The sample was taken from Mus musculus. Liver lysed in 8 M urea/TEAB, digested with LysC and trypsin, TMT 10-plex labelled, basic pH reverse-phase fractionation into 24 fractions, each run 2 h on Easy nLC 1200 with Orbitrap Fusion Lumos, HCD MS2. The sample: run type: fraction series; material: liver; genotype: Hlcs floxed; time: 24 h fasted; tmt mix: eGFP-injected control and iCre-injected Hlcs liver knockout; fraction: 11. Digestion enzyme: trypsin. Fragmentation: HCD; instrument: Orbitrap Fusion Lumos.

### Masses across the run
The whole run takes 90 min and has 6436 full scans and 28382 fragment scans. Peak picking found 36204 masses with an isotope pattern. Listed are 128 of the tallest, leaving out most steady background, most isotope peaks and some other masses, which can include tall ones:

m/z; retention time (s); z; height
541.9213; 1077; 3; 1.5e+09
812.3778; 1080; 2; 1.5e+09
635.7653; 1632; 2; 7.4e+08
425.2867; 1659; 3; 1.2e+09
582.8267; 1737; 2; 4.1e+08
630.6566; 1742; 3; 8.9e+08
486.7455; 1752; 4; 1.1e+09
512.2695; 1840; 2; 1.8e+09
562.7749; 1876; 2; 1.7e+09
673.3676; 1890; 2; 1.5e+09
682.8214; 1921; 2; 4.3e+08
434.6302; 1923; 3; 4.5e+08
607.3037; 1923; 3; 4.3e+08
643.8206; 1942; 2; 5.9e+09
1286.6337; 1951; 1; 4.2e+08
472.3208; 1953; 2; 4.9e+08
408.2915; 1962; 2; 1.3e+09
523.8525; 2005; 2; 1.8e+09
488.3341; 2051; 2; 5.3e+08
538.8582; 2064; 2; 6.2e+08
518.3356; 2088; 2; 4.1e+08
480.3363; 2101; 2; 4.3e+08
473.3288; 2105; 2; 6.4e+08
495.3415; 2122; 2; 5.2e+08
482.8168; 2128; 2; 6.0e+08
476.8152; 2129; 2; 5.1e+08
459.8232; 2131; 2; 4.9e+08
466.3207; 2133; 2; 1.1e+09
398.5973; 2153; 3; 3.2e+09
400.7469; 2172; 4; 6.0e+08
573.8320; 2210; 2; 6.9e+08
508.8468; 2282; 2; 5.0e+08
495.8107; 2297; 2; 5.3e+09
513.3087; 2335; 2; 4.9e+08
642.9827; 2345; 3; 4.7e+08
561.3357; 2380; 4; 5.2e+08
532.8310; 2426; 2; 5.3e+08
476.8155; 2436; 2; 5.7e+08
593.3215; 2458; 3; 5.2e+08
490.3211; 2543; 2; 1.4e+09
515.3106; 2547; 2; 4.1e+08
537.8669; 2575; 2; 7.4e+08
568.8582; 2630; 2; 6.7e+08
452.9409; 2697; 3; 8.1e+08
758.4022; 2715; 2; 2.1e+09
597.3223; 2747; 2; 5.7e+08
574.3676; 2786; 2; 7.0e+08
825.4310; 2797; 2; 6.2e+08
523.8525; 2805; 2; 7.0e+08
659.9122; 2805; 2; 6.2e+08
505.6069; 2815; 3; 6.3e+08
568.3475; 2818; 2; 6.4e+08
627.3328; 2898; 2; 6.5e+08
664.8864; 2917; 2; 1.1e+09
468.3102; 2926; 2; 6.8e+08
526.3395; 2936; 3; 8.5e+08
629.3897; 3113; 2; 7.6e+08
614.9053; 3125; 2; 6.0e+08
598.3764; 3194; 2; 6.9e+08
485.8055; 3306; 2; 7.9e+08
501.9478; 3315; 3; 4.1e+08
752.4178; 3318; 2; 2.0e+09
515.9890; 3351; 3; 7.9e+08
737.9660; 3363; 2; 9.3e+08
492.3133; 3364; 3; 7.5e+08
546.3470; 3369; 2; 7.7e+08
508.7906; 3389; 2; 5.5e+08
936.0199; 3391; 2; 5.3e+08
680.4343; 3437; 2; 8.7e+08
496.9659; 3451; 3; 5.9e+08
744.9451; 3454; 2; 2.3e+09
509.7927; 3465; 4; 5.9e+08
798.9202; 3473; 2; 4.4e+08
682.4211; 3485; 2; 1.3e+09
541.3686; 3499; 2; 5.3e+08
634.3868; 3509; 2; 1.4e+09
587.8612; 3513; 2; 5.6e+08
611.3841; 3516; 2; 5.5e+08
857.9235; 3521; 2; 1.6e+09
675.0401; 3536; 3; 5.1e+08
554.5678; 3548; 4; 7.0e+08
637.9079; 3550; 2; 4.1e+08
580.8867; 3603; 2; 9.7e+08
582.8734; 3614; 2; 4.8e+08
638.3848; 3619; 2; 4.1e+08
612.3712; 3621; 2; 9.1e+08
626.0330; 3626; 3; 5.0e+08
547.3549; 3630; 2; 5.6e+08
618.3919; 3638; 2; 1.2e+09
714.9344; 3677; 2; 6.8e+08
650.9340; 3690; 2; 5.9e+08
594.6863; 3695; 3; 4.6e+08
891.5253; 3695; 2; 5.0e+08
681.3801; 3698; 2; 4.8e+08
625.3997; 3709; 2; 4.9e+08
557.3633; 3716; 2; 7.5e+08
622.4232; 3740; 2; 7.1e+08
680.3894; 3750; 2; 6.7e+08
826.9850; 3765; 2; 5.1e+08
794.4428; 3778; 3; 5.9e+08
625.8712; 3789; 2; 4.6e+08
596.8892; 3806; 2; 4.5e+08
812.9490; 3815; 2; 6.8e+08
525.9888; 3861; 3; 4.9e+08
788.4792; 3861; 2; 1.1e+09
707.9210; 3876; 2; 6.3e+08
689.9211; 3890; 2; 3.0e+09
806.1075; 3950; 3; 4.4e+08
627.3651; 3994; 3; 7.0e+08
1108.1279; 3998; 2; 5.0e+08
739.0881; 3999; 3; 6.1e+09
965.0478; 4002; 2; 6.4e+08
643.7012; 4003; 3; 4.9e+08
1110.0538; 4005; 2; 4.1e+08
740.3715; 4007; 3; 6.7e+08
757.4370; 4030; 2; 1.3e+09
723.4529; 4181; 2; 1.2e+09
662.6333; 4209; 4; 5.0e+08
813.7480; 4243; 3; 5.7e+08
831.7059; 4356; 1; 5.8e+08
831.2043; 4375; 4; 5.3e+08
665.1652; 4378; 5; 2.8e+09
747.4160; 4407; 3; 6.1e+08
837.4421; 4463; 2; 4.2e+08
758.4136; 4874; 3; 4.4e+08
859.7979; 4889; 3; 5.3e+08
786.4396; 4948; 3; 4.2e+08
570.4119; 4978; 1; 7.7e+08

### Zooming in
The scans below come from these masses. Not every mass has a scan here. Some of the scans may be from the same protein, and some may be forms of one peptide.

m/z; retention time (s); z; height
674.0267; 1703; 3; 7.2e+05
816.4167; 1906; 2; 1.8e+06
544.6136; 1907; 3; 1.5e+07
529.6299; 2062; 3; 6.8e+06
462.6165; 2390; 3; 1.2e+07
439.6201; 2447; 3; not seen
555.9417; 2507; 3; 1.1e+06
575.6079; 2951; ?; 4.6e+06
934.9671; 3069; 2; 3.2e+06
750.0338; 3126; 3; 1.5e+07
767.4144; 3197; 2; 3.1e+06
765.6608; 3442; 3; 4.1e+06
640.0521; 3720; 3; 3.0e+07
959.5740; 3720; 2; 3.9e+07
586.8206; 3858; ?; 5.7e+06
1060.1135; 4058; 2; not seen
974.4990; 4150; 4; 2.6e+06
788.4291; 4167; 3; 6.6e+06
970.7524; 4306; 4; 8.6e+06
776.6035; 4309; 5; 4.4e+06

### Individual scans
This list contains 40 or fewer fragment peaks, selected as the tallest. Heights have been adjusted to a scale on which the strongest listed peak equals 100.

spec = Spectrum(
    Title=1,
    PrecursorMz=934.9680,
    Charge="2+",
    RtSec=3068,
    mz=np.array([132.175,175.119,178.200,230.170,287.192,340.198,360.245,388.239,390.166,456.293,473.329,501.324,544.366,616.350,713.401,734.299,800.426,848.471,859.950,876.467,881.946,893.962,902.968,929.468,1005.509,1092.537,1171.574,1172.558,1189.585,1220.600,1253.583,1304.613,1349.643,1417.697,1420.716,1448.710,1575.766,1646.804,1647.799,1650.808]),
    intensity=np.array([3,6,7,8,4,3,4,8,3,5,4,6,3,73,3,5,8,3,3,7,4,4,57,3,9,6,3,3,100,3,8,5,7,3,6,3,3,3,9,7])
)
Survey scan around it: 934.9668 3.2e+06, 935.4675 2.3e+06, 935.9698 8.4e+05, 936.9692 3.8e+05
Peak identities:
175.119,y1 +R
1253.583,y10
287.192,b1 +(tmt)-G
388.239,b2 +T
501.324,b3 +L
616.350,b4 +D
713.401,b5 +P
876.467,b6 +Y
1005.509,b7 +E
1092.537,b8 +S
1220.600,b9 +Q
1349.643,b10 +E
1448.710,b11 +V
456.293,y4-CH4SO
800.426,y7-CH4SO
929.468,y8-CH4SO
1189.585,y10-CH4SO
1304.613,y11-CH4SO
1417.697,y12-CH4SO
360.245,a2
473.329,a3
848.471,a6
1420.716,a11
902.968,precursor-CH4SO++
390.166,int. PYE
734.299,int. PYESQE
230.170,tag ion
Rank 1: (tmt)-GTLDPYESQEVM(ox)VR
P(correct): 99%
Protein: Platelet-activating factor acetylhydrolase 2, cytoplasmic (Pafah2, Q8VDG7)

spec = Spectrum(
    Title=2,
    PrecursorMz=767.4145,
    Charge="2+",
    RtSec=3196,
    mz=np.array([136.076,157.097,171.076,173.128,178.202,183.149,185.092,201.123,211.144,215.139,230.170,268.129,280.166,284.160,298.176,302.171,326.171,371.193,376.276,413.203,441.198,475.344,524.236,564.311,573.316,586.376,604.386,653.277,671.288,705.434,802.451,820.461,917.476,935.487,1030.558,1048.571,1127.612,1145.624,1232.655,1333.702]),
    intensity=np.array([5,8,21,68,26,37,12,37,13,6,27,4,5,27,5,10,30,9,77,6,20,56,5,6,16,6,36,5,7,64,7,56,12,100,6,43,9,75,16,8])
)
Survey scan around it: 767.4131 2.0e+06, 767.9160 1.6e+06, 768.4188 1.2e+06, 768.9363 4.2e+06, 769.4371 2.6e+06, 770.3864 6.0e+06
Peak identities:
376.276,y1 +K(tmt)
475.344,y2 +V
604.386,y3 +E
705.434,y4 +T
820.461,y5 +D
935.487,y6 +D
1048.571,y7 +L
1145.624,y8 +P
573.316,y8++
1232.655,y9 +S
1333.702,y10 +T
201.123,b2 +SL
302.171,b3 +T
586.376,y3-H2O
802.451,y5-H2O
917.476,y6-H2O
1030.558,y7-H2O
1127.612,y8-H2O
564.311,y8-H2O++
284.160,b3-H2O
371.193,b4-H2O
173.128,a2
157.097,int. SP-CO
183.149,int. PL-CO
185.092,int. SP
211.144,int. PL
215.139,int. LT
280.166,int. SPL-H2O
298.176,int. SPL
326.171,int. PLD
413.203,int. SPLD
441.198,int. PLDD
671.288,int. PLDDTE
230.170,tag ion
Rank 1: SLTSPLDDTEVK(tmt)
P(correct): 99%
Protein: Vesicle-associated membrane protein-associated protein B (Vapb, Q9QY76)

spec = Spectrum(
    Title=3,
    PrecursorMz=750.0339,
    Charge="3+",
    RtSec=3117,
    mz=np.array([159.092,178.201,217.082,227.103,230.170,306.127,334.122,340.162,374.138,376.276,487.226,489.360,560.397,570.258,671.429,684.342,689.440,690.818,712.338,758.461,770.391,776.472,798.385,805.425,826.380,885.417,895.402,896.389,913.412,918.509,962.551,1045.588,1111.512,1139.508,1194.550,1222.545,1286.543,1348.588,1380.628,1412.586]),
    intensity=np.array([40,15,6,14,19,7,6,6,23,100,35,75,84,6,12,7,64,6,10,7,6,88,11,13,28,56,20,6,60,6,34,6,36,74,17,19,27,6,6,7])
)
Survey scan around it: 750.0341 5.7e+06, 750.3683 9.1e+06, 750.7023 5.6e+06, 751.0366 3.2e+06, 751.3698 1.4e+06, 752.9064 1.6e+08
Peak identities:
376.276,y1 +K(tmt)
489.360,y2 +I
560.397,y3 +A
689.440,y4 +E
776.472,y5 +S
962.551,y6 +W
487.226,b4
712.338,b7 +PGA
826.380,b8 +N
913.412,b9 +S
1139.508,b11 +PE
570.258,b11++
1286.543,b12 +M(ox)
671.429,y4-H2O
758.461,y5-H2O
1045.588,y7-CH4SO
895.402,b9-H2O
896.389,b9-NH3
1222.545,b12-CH4SO
684.342,a7
798.385,a8
885.417,a9
1111.512,a11
217.082,int. SE
227.103,int. PE
306.127,int. M(ox)W-CO
334.122,int. M(ox)W
340.162,int. PGAN
374.138,int. PEM(ox)
159.092,imm(W)
230.170,tag ion
Rank 1: DNTRPGANSPEM(ox)WSEAIK(tmt)
P(correct): 99%
Protein: ATP-dependent RNA helicase DDX1 (Ddx1, Q91VR5)

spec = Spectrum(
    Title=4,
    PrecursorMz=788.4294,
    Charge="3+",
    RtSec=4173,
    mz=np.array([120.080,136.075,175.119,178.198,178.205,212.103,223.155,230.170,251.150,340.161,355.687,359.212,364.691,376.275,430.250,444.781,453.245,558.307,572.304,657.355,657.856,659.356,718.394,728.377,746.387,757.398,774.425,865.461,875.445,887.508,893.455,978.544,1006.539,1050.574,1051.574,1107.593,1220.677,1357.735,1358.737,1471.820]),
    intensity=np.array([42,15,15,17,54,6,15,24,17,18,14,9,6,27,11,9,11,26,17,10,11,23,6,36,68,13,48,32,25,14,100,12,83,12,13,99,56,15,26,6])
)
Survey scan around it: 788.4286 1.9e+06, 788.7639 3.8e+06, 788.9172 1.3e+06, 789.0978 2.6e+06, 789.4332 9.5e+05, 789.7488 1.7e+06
Peak identities:
175.119,y1 +R
774.425,y6
887.508,y7 +L
1050.574,y8 +Y
1107.593,y9 +G
1220.677,y10 +L
1357.735,y11 +H
359.212,b1 +(tmt)-E
430.250,b2 +A
558.307,b3 +Q
659.356,b4 +T
746.387,b5 +S
893.455,b6 +F
1006.539,b7 +L
572.304,b8++ +H
657.355,b10++ +LG
757.398,y6-NH3
728.377,b5-H2O
875.445,b6-H2O
718.394,a5
865.461,a6
978.544,a7
212.103,int. PN
223.155,int. LH-CO
251.150,int. LH
340.161,int. PNQ
453.245,int. LPNQ
120.080,imm(F)
136.075,imm(Y)
230.170,tag ion
657.856,b10++ iso1
1051.574,y8 iso1
Rank 1: (tmt)-EAQTSFLHLGYLPNQLFR
P(correct): 99%
Protein: ATP-dependent RNA helicase DDX1 (Ddx1, Q91VR5)

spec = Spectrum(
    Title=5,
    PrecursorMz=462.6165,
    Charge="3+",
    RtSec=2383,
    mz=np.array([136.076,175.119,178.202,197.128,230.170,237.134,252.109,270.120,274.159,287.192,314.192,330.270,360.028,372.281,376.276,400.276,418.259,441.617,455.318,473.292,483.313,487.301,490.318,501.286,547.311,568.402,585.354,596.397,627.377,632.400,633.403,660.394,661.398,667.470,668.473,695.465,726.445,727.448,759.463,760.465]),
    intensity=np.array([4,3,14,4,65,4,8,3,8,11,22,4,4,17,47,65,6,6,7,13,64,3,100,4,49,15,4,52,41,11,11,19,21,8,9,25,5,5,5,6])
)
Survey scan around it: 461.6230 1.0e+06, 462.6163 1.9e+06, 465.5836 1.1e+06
Peak identities:
376.276,y1 +K(tmt)
490.318,y2 +N
627.377,y3 +H
314.192,y3++
726.445,y4 +V
287.192,b1 +(tmt)-G
400.276,b2 +L
547.311,b3 +M(ox)
660.394,b4 +L
759.463,b5 +V
473.292,y2-NH3
483.313,b3-CH4SO
596.397,b4-CH4SO
695.465,b5-CH4SO
372.281,a2
632.400,a4
237.134,int. VH
252.109,int. HN
230.170,tag ion
Rank 1: (tmt)-GLM(ox)LVHNK(tmt)
P(correct): 99%
Protein: Glucosamine-6-phosphate deaminase 1 (Gnpda1, O88958)

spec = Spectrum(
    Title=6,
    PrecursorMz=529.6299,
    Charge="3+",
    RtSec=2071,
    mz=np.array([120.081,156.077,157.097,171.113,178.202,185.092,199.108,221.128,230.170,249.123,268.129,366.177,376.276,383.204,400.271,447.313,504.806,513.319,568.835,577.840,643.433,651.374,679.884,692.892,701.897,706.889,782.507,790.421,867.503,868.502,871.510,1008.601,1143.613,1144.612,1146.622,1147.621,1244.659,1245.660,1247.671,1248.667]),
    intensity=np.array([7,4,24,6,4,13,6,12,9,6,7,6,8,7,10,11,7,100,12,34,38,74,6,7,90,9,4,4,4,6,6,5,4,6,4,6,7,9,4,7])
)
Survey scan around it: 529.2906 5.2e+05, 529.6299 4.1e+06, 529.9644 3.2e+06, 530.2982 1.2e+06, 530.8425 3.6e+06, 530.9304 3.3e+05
Peak identities:
376.276,y1 +K(tmt)
447.313,y2 +A
643.433,y4 +PV
400.271,y5++ +R
513.319,y7++ +PE
577.840,y8++ +E
651.374,y9++ +F
701.897,y10++ +T
185.092,b2 +SP
782.507,y5-NH3
1008.601,y7-NH3
504.806,y7-NH3++
568.835,y8-H2O++
692.892,y10-H2O++
268.129,b3-H2O
157.097,a2
171.113,int. VA
199.108,int. PT
221.128,int. TF-CO
249.123,int. TF
383.204,int. PER
120.081,imm(F)
230.170,tag ion
Rank 1: SPTFEPERPVAK(tmt)
P(correct): 99%
Protein: Secernin-3 (Scrn3, Q3TMH2)

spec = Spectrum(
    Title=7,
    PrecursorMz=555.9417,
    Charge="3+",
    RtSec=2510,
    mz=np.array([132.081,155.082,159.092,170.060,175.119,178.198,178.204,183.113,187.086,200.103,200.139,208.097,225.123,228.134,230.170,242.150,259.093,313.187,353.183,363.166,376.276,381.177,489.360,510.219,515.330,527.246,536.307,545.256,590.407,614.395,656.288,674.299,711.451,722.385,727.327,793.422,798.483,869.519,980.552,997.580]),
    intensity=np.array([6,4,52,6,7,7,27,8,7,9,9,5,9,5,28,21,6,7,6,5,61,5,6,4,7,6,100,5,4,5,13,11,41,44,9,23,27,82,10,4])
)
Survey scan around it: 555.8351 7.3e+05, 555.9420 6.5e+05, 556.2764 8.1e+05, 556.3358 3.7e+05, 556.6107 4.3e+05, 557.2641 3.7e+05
Peak identities:
376.276,y1 +K(tmt)
536.307,y2 +C(cam)
722.385,y3 +W
793.422,y4 +A
228.134,b2 +QV
545.256,b5 +STE
674.299,b6 +E
353.183,y3-NH3++
527.246,b5-H2O
656.288,b6-H2O
727.327,b7-H2O
200.139,a2
200.103,int. AQ
259.093,int. EE
159.092,imm(W)
230.170,tag ion
Rank 1: QVSTEEAQAWC(cam)K(tmt)
P(correct): 99%
Protein: Ras-related protein Rab-9A (Rab9a, Q9R0M6)

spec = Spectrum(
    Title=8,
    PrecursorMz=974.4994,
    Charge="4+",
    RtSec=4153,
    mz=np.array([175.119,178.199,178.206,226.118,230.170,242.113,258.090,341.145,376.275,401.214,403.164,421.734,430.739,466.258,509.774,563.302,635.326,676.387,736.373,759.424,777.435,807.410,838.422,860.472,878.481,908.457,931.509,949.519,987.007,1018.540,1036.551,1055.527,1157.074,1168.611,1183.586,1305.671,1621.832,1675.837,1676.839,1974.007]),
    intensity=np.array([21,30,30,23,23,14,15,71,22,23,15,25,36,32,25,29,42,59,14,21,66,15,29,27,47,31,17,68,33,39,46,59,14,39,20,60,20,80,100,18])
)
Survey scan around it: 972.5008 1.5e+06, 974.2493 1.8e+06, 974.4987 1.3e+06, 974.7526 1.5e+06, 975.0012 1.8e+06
Peak identities:
175.119,y1 +R
401.214,y3 +PE
635.326,y5 +PH
736.373,y6 +T
807.410,y7 +A
908.457,y8 +T
1055.527,y9 +F
1168.611,y10 +L
1305.671,y11 +H
1675.837,y14 +PC(cam)I
838.422,y14++
987.007,y17++ +PSL
1157.074,y20++ +PQD
563.302,b3 +(tmt)-GEF
676.387,b4 +L
777.435,b5 +T
878.481,b6 +T
949.519,b7 +A
1036.551,b8 +S
1183.586,b9 +M(ox)
759.424,b5-H2O
860.472,b6-H2O
931.509,b7-H2O
1018.540,b8-H2O
1621.832,b28-NH3++
226.118,int. PQ
258.090,int. PC(cam)
341.145,int. PQD
230.170,tag ion
1676.839,y14 iso1
Rank 1: (tmt)-GEFLTTASM(ox)VSVLPQDPSLPC(cam)IHLFTATPHPER picked at isotope +1
P(correct): 99%
Protein: Secernin-3 (Scrn3, Q3TMH2)

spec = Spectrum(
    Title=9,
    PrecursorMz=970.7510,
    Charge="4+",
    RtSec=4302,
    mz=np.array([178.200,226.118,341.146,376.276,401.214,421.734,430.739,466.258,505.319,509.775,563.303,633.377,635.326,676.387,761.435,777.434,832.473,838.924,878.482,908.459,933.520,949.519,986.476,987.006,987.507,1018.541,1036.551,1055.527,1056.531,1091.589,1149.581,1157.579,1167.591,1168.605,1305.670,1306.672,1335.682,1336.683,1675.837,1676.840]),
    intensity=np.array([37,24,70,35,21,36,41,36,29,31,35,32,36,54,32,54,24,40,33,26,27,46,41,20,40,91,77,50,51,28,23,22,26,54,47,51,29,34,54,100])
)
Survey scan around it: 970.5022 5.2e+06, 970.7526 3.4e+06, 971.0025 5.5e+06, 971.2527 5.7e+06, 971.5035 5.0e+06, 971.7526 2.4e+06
Peak identities:
401.214,y3 +PER
635.326,y5 +PH
908.459,y8 +TAT
1055.527,y9 +F
1168.605,y10 +L
1305.670,y11 +H
1675.837,y14 +PC(cam)I
987.006,y17++ +PSL
1306.672,y23++
563.303,b3 +(tmt)-GEF
676.387,b4 +L
777.434,b5 +T
878.482,b6 +T
949.519,b7 +A
1036.551,b8 +S
1167.591,b9 +M
1018.541,b8-H2O
1149.581,b9-H2O
1335.682,b11-H2O
226.118,int. PQ
341.146,int. PQD
987.507,y17++ iso1
1056.531,y9 iso1
1336.683,b11-H2O iso1
1676.840,y14 iso1
Rank 1: (tmt)-GEFLTTASMVSVLPQDPSLPC(cam)IHLFTATPHPER picked at isotope +2
P(correct): 95%
Protein: Secernin-3 (Scrn3, Q3TMH2)

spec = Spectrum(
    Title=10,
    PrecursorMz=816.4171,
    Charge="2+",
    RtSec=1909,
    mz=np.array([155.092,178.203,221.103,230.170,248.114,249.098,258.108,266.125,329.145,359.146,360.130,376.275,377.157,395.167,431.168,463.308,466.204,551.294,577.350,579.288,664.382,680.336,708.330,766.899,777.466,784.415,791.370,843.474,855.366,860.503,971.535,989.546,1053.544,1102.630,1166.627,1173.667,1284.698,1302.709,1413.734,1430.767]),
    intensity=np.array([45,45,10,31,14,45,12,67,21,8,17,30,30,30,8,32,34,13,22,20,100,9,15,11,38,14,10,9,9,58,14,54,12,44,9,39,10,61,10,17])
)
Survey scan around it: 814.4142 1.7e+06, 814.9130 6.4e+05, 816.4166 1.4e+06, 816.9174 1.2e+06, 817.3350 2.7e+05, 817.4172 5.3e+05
Peak identities:
376.275,y1 +K(tmt)
463.308,y2 +S
577.350,y3 +N
664.382,y4 +S
777.466,y5 +I
1053.544,y7 +EM(ox)
1166.627,y8 +L
266.125,b2 +HQ
395.167,b3 +E
466.204,b4 +A
579.288,b5 +L
708.330,b6 +E
855.366,b7 +M(ox)
860.503,y6-CH4SO
989.546,y7-CH4SO
1102.630,y8-CH4SO
1173.667,y9-CH4SO
1302.709,y10-CH4SO
1430.767,y11-CH4SO
248.114,b2-H2O
249.098,b2-NH3
377.157,b3-H2O
791.370,b7-CH4SO
551.294,a5
680.336,a6
784.415,precursor-CH4SO++
258.108,int. QE
329.145,int. QEA
230.170,tag ion
Rank 1: HQEALEM(ox)ISNSK(tmt)
P(correct): 99%
Protein: Secernin-3 (Scrn3, Q3TMH2)

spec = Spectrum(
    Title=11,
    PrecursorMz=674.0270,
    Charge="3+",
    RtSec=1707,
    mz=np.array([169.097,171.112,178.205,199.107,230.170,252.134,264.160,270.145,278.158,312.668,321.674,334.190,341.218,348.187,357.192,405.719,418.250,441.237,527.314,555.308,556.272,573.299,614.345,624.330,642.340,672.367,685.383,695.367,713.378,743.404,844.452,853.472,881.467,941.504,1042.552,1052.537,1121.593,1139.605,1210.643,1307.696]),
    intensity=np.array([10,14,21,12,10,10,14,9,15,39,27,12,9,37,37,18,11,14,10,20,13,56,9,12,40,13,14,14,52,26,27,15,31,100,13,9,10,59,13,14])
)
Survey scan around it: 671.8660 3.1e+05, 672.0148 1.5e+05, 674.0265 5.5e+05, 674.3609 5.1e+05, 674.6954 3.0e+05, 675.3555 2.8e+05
Peak identities:
573.299,y5
672.367,y6 +V
743.404,y7 +A
844.452,y8 +T
941.504,y9 +P
1042.552,y10 +T
1139.605,y11 +P
1210.643,y12 +A
1307.696,y13 +P
418.250,b2 +(tmt)-ST
555.308,b3 +H
278.158,b3++
642.340,b4 +S
321.674,b4++
713.378,b5 +A
357.192,b5++
405.719,b6++ +P
881.467,b7 +A
441.237,b7++
556.272,y5-NH3
1121.593,y11-H2O
624.330,b4-H2O
312.668,b4-H2O++
695.367,b5-H2O
348.187,b5-H2O++
527.314,a3
614.345,a4
685.383,a5
853.472,a7
169.097,int. AP
171.112,int. AV
199.107,int. PT
252.134,int. APT-H2O
270.145,int. APT
230.170,tag ion
Rank 1: (tmt)-STHSAPAPTPTAVPEATR
P(correct): 99%
Protein: Double-stranded RNA-specific adenosine deaminase (Adar, Q99MU3)

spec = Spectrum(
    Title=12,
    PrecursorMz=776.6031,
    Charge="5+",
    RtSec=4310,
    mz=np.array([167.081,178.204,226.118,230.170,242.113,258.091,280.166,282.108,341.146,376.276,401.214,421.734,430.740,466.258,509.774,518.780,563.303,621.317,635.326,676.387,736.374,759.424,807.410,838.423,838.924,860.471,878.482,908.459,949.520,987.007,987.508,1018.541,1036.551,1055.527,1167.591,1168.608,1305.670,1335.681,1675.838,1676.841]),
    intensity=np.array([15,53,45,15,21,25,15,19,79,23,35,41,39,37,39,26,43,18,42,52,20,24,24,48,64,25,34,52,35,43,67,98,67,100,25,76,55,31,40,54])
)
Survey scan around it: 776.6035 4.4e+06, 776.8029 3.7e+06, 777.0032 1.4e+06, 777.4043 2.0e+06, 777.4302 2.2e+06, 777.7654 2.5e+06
Peak identities:
401.214,y3 +PER
635.326,y5 +PH
736.374,y6 +T
807.410,y7 +A
908.459,y8 +T
1055.527,y9 +F
1168.608,y10 +L
1305.670,y11 +H
1675.838,y14 +PC(cam)I
838.423,y14++
987.007,y17++ +PSL
563.303,b3 +(tmt)-GEF
676.387,b4 +L
878.482,b6 +TT
949.520,b7 +A
1036.551,b8 +S
1167.591,b9 +M
759.424,b5-H2O
860.471,b6-H2O
1018.541,b8-H2O
1335.681,b11-H2O
226.118,int. PQ
258.091,int. PC(cam)
341.146,int. PQD
621.317,int. PC(cam)IHL
230.170,tag ion
838.924,y14++ iso1
987.508,y17++ iso1
1676.841,y14 iso1
Rank 1: (tmt)-GEFLTTASMVSVLPQDPSLPC(cam)IHLFTATPHPER picked at isotope +1
P(correct): 99%
Protein: Secernin-3 (Scrn3, Q3TMH2)

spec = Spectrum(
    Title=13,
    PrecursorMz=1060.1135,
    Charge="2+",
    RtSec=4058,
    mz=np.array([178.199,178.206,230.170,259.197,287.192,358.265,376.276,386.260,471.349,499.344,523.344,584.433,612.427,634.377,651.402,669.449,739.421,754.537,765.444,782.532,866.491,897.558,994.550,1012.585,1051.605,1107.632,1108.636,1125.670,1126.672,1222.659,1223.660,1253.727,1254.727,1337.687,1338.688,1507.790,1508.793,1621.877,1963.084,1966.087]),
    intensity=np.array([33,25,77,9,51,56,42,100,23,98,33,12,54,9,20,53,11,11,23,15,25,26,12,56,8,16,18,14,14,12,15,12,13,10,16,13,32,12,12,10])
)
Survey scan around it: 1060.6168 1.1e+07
Peak identities:
376.276,y1 +K(tmt)
523.344,y2 +F
651.402,y3 +Q
765.444,y4 +N
866.491,y5 +T
994.550,y6 +Q
1107.632,y7 +L
1222.659,y8 +D
1337.687,y9 +D
1507.790,y11 +GI
287.192,b1 +(tmt)-G
386.260,b2 +V
499.344,b3 +L
612.427,b4 +L
669.449,b5 +G
782.532,b6 +I
897.558,b7 +D
1012.585,b8 +D
1125.670,b9 +L
1253.727,b10 +Q
634.377,y3-NH3
259.197,a1
358.265,a2
471.349,a3
584.433,a4
754.537,a6
1051.605,precursor-NH3++
230.170,tag ion
1108.636,y7 iso1
1126.672,b9 iso1
1223.660,y8 iso1
1254.727,b10 iso1
1338.688,y9 iso1
Rank 1: (tmt)-GVLLGIDDLQTNQFK(tmt)
P(correct): 99%
Protein: Ras GTPase-activating-like protein IQGAP2 (Iqgap2, Q3UQ44)

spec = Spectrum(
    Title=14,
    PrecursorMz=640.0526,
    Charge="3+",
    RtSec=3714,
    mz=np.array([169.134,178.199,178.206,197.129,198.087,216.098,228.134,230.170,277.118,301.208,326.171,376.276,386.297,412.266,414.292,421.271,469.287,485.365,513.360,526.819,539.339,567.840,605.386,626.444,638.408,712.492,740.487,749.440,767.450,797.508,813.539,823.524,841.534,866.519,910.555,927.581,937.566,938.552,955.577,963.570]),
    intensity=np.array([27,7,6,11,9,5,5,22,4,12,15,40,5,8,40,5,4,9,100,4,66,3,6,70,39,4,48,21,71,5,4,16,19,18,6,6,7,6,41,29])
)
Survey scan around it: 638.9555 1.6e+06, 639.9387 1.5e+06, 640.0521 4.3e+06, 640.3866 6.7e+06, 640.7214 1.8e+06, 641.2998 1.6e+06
Peak identities:
376.276,y1 +K(tmt)
539.339,y2 +Y
638.408,y3 +V
767.450,y4 +E
866.519,y5 +V
963.570,y6 +P
301.208,b1 +(tmt)-A
414.292,b2 +L
513.360,b3 +V
626.444,b4 +I
740.487,b5 +N
841.534,b6 +T
955.577,b7 +N
749.440,y4-H2O
823.524,b6-H2O
937.566,b7-H2O
938.552,b7-NH3
386.297,a2
485.365,a3
712.492,a5
813.539,a6
927.581,a7
169.134,int. PV-CO
197.129,int. PV
198.087,int. NT-H2O
216.098,int. NT
228.134,int. IN
326.171,int. PVE
230.170,tag ion
Rank 1: (tmt)-ALVINTNPVEVYK(tmt)
P(correct): 99%
Protein: Ras GTPase-activating-like protein IQGAP2 (Iqgap2, Q3UQ44)

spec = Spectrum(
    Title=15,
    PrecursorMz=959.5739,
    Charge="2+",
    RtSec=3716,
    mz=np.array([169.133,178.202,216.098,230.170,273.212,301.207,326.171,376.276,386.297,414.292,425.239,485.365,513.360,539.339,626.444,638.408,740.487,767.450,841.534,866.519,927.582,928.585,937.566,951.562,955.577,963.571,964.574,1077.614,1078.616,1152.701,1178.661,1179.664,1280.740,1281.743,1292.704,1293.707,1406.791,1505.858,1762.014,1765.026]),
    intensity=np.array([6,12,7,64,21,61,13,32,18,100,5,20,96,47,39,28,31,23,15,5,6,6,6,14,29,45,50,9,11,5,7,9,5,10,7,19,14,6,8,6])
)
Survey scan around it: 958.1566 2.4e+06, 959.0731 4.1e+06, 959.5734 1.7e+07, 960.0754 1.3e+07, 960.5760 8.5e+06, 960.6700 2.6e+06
The same neutral mass as scan 14, in a different charge state and at about the same time. The peaks in common include that scan's b6, b7, y1, y2, y3, y4, y5 and y6.
Peak identities:
376.276,y1 +K(tmt)
539.339,y2 +Y
638.408,y3 +V
767.450,y4 +E
866.519,y5 +V
963.571,y6 +P
1077.614,y7 +N
1178.661,y8 +T
1292.704,y9 +N
301.207,b1 +(tmt)-A
414.292,b2 +L
513.360,b3 +V
626.444,b4 +I
740.487,b5 +N
841.534,b6 +T
955.577,b7 +N
1280.740,b10 +PVE
937.566,b7-H2O
273.212,a1
386.297,a2
485.365,a3
927.582,a7
216.098,int. NT
326.171,int. PVE
425.239,int. PVEV
230.170,tag ion
928.585,a7 iso1
964.574,y6 iso1
1078.616,y7 iso1
1179.664,y8 iso1
Rank 1: (tmt)-ALVINTNPVEVYK(tmt)
P(correct): 99%
Protein: Ras GTPase-activating-like protein IQGAP2 (Iqgap2, Q3UQ44)

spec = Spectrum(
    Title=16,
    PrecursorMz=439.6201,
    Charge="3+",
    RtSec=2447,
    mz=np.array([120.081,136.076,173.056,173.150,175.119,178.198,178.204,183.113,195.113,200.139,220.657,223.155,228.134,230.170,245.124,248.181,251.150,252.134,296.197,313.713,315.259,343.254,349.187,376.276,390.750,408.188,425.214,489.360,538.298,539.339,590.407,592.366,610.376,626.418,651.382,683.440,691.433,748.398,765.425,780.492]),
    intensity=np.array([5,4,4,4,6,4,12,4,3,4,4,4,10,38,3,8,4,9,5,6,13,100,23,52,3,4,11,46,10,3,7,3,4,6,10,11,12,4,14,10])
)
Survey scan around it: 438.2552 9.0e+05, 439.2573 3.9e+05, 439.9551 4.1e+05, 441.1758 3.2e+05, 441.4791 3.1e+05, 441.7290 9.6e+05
Peak identities:
376.276,y1 +K(tmt)
489.360,y2 +L
626.418,y3 +H
313.713,y3++
683.440,y4 +G
780.492,y5 +P
390.750,y5++
343.254,b1 +(tmt)-L
691.433,b5
315.259,a1
195.113,int. PP
223.155,int. HL-CO
251.150,int. HL
252.134,int. PPG
349.187,int. PPPG
230.170,tag ion
Rank 1: (tmt)-LPPPGHLK(tmt)
P(correct): 99%
Protein: Ubiquitin carboxyl-terminal hydrolase 40 (Usp40, Q8BWR4)

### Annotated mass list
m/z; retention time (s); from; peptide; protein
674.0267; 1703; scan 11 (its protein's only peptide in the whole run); (tmt)-STHSAPAPTPTAVPEATR; Adar (rests on one peptide)
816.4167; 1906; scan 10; HQEALEM(ox)ISNSK(tmt); Scrn3
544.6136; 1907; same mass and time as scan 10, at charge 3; HQEALEM(ox)ISNSK(tmt); Scrn3
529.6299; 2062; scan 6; SPTFEPERPVAK(tmt); Scrn3
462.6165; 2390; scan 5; (tmt)-GLM(ox)LVHNK(tmt); Gnpda1
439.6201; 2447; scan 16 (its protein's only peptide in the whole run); (tmt)-LPPPGHLK(tmt); Usp40 (rests on one peptide)
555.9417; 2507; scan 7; QVSTEEAQAWC(cam)K(tmt); Rab9a
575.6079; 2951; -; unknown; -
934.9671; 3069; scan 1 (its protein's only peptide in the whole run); (tmt)-GTLDPYESQEVM(ox)VR; Pafah2 (rests on one peptide)
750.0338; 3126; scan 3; DNTRPGANSPEM(ox)WSEAIK(tmt); Ddx1
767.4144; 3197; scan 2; SLTSPLDDTEVK(tmt); Vapb
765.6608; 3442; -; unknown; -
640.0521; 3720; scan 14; (tmt)-ALVINTNPVEVYK(tmt); Iqgap2
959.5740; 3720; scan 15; (tmt)-ALVINTNPVEVYK(tmt); Iqgap2
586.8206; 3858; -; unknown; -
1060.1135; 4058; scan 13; (tmt)-GVLLGIDDLQTNQFK(tmt); Iqgap2
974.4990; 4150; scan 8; (tmt)-GEFLTTASM(ox)VSVLPQDPSLPC(cam)IHLFTATPHPER picked at isotope +1; Scrn3
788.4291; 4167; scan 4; (tmt)-EAQTSFLHLGYLPNQLFR; Ddx1
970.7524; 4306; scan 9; (tmt)-GEFLTTASMVSVLPQDPSLPC(cam)IHLFTATPHPER picked at isotope +2; Scrn3
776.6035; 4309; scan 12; (tmt)-GEFLTTASMVSVLPQDPSLPC(cam)IHLFTATPHPER picked at isotope +1; Scrn3

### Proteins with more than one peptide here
- Scans 3 and 4: 2 peptides of ATP-dependent RNA helicase DDX1 (Ddx1, Q91VR5). These scans cover residues 473-490 and 721-738 of its 740 residues.
- Scans 6, 8, 9, 10 and 12: 3 peptides of Secernin-3 (Scrn3, Q3TMH2). These scans cover residues 272-304, 324-335 and 351-362 of its 418 residues.
- Scans 13, 14 and 15: 2 peptides of Ras GTPase-activating-like protein IQGAP2 (Iqgap2, Q3UQ44). These scans cover residues 997-1009 and 1490-1504 of its 1575 residues.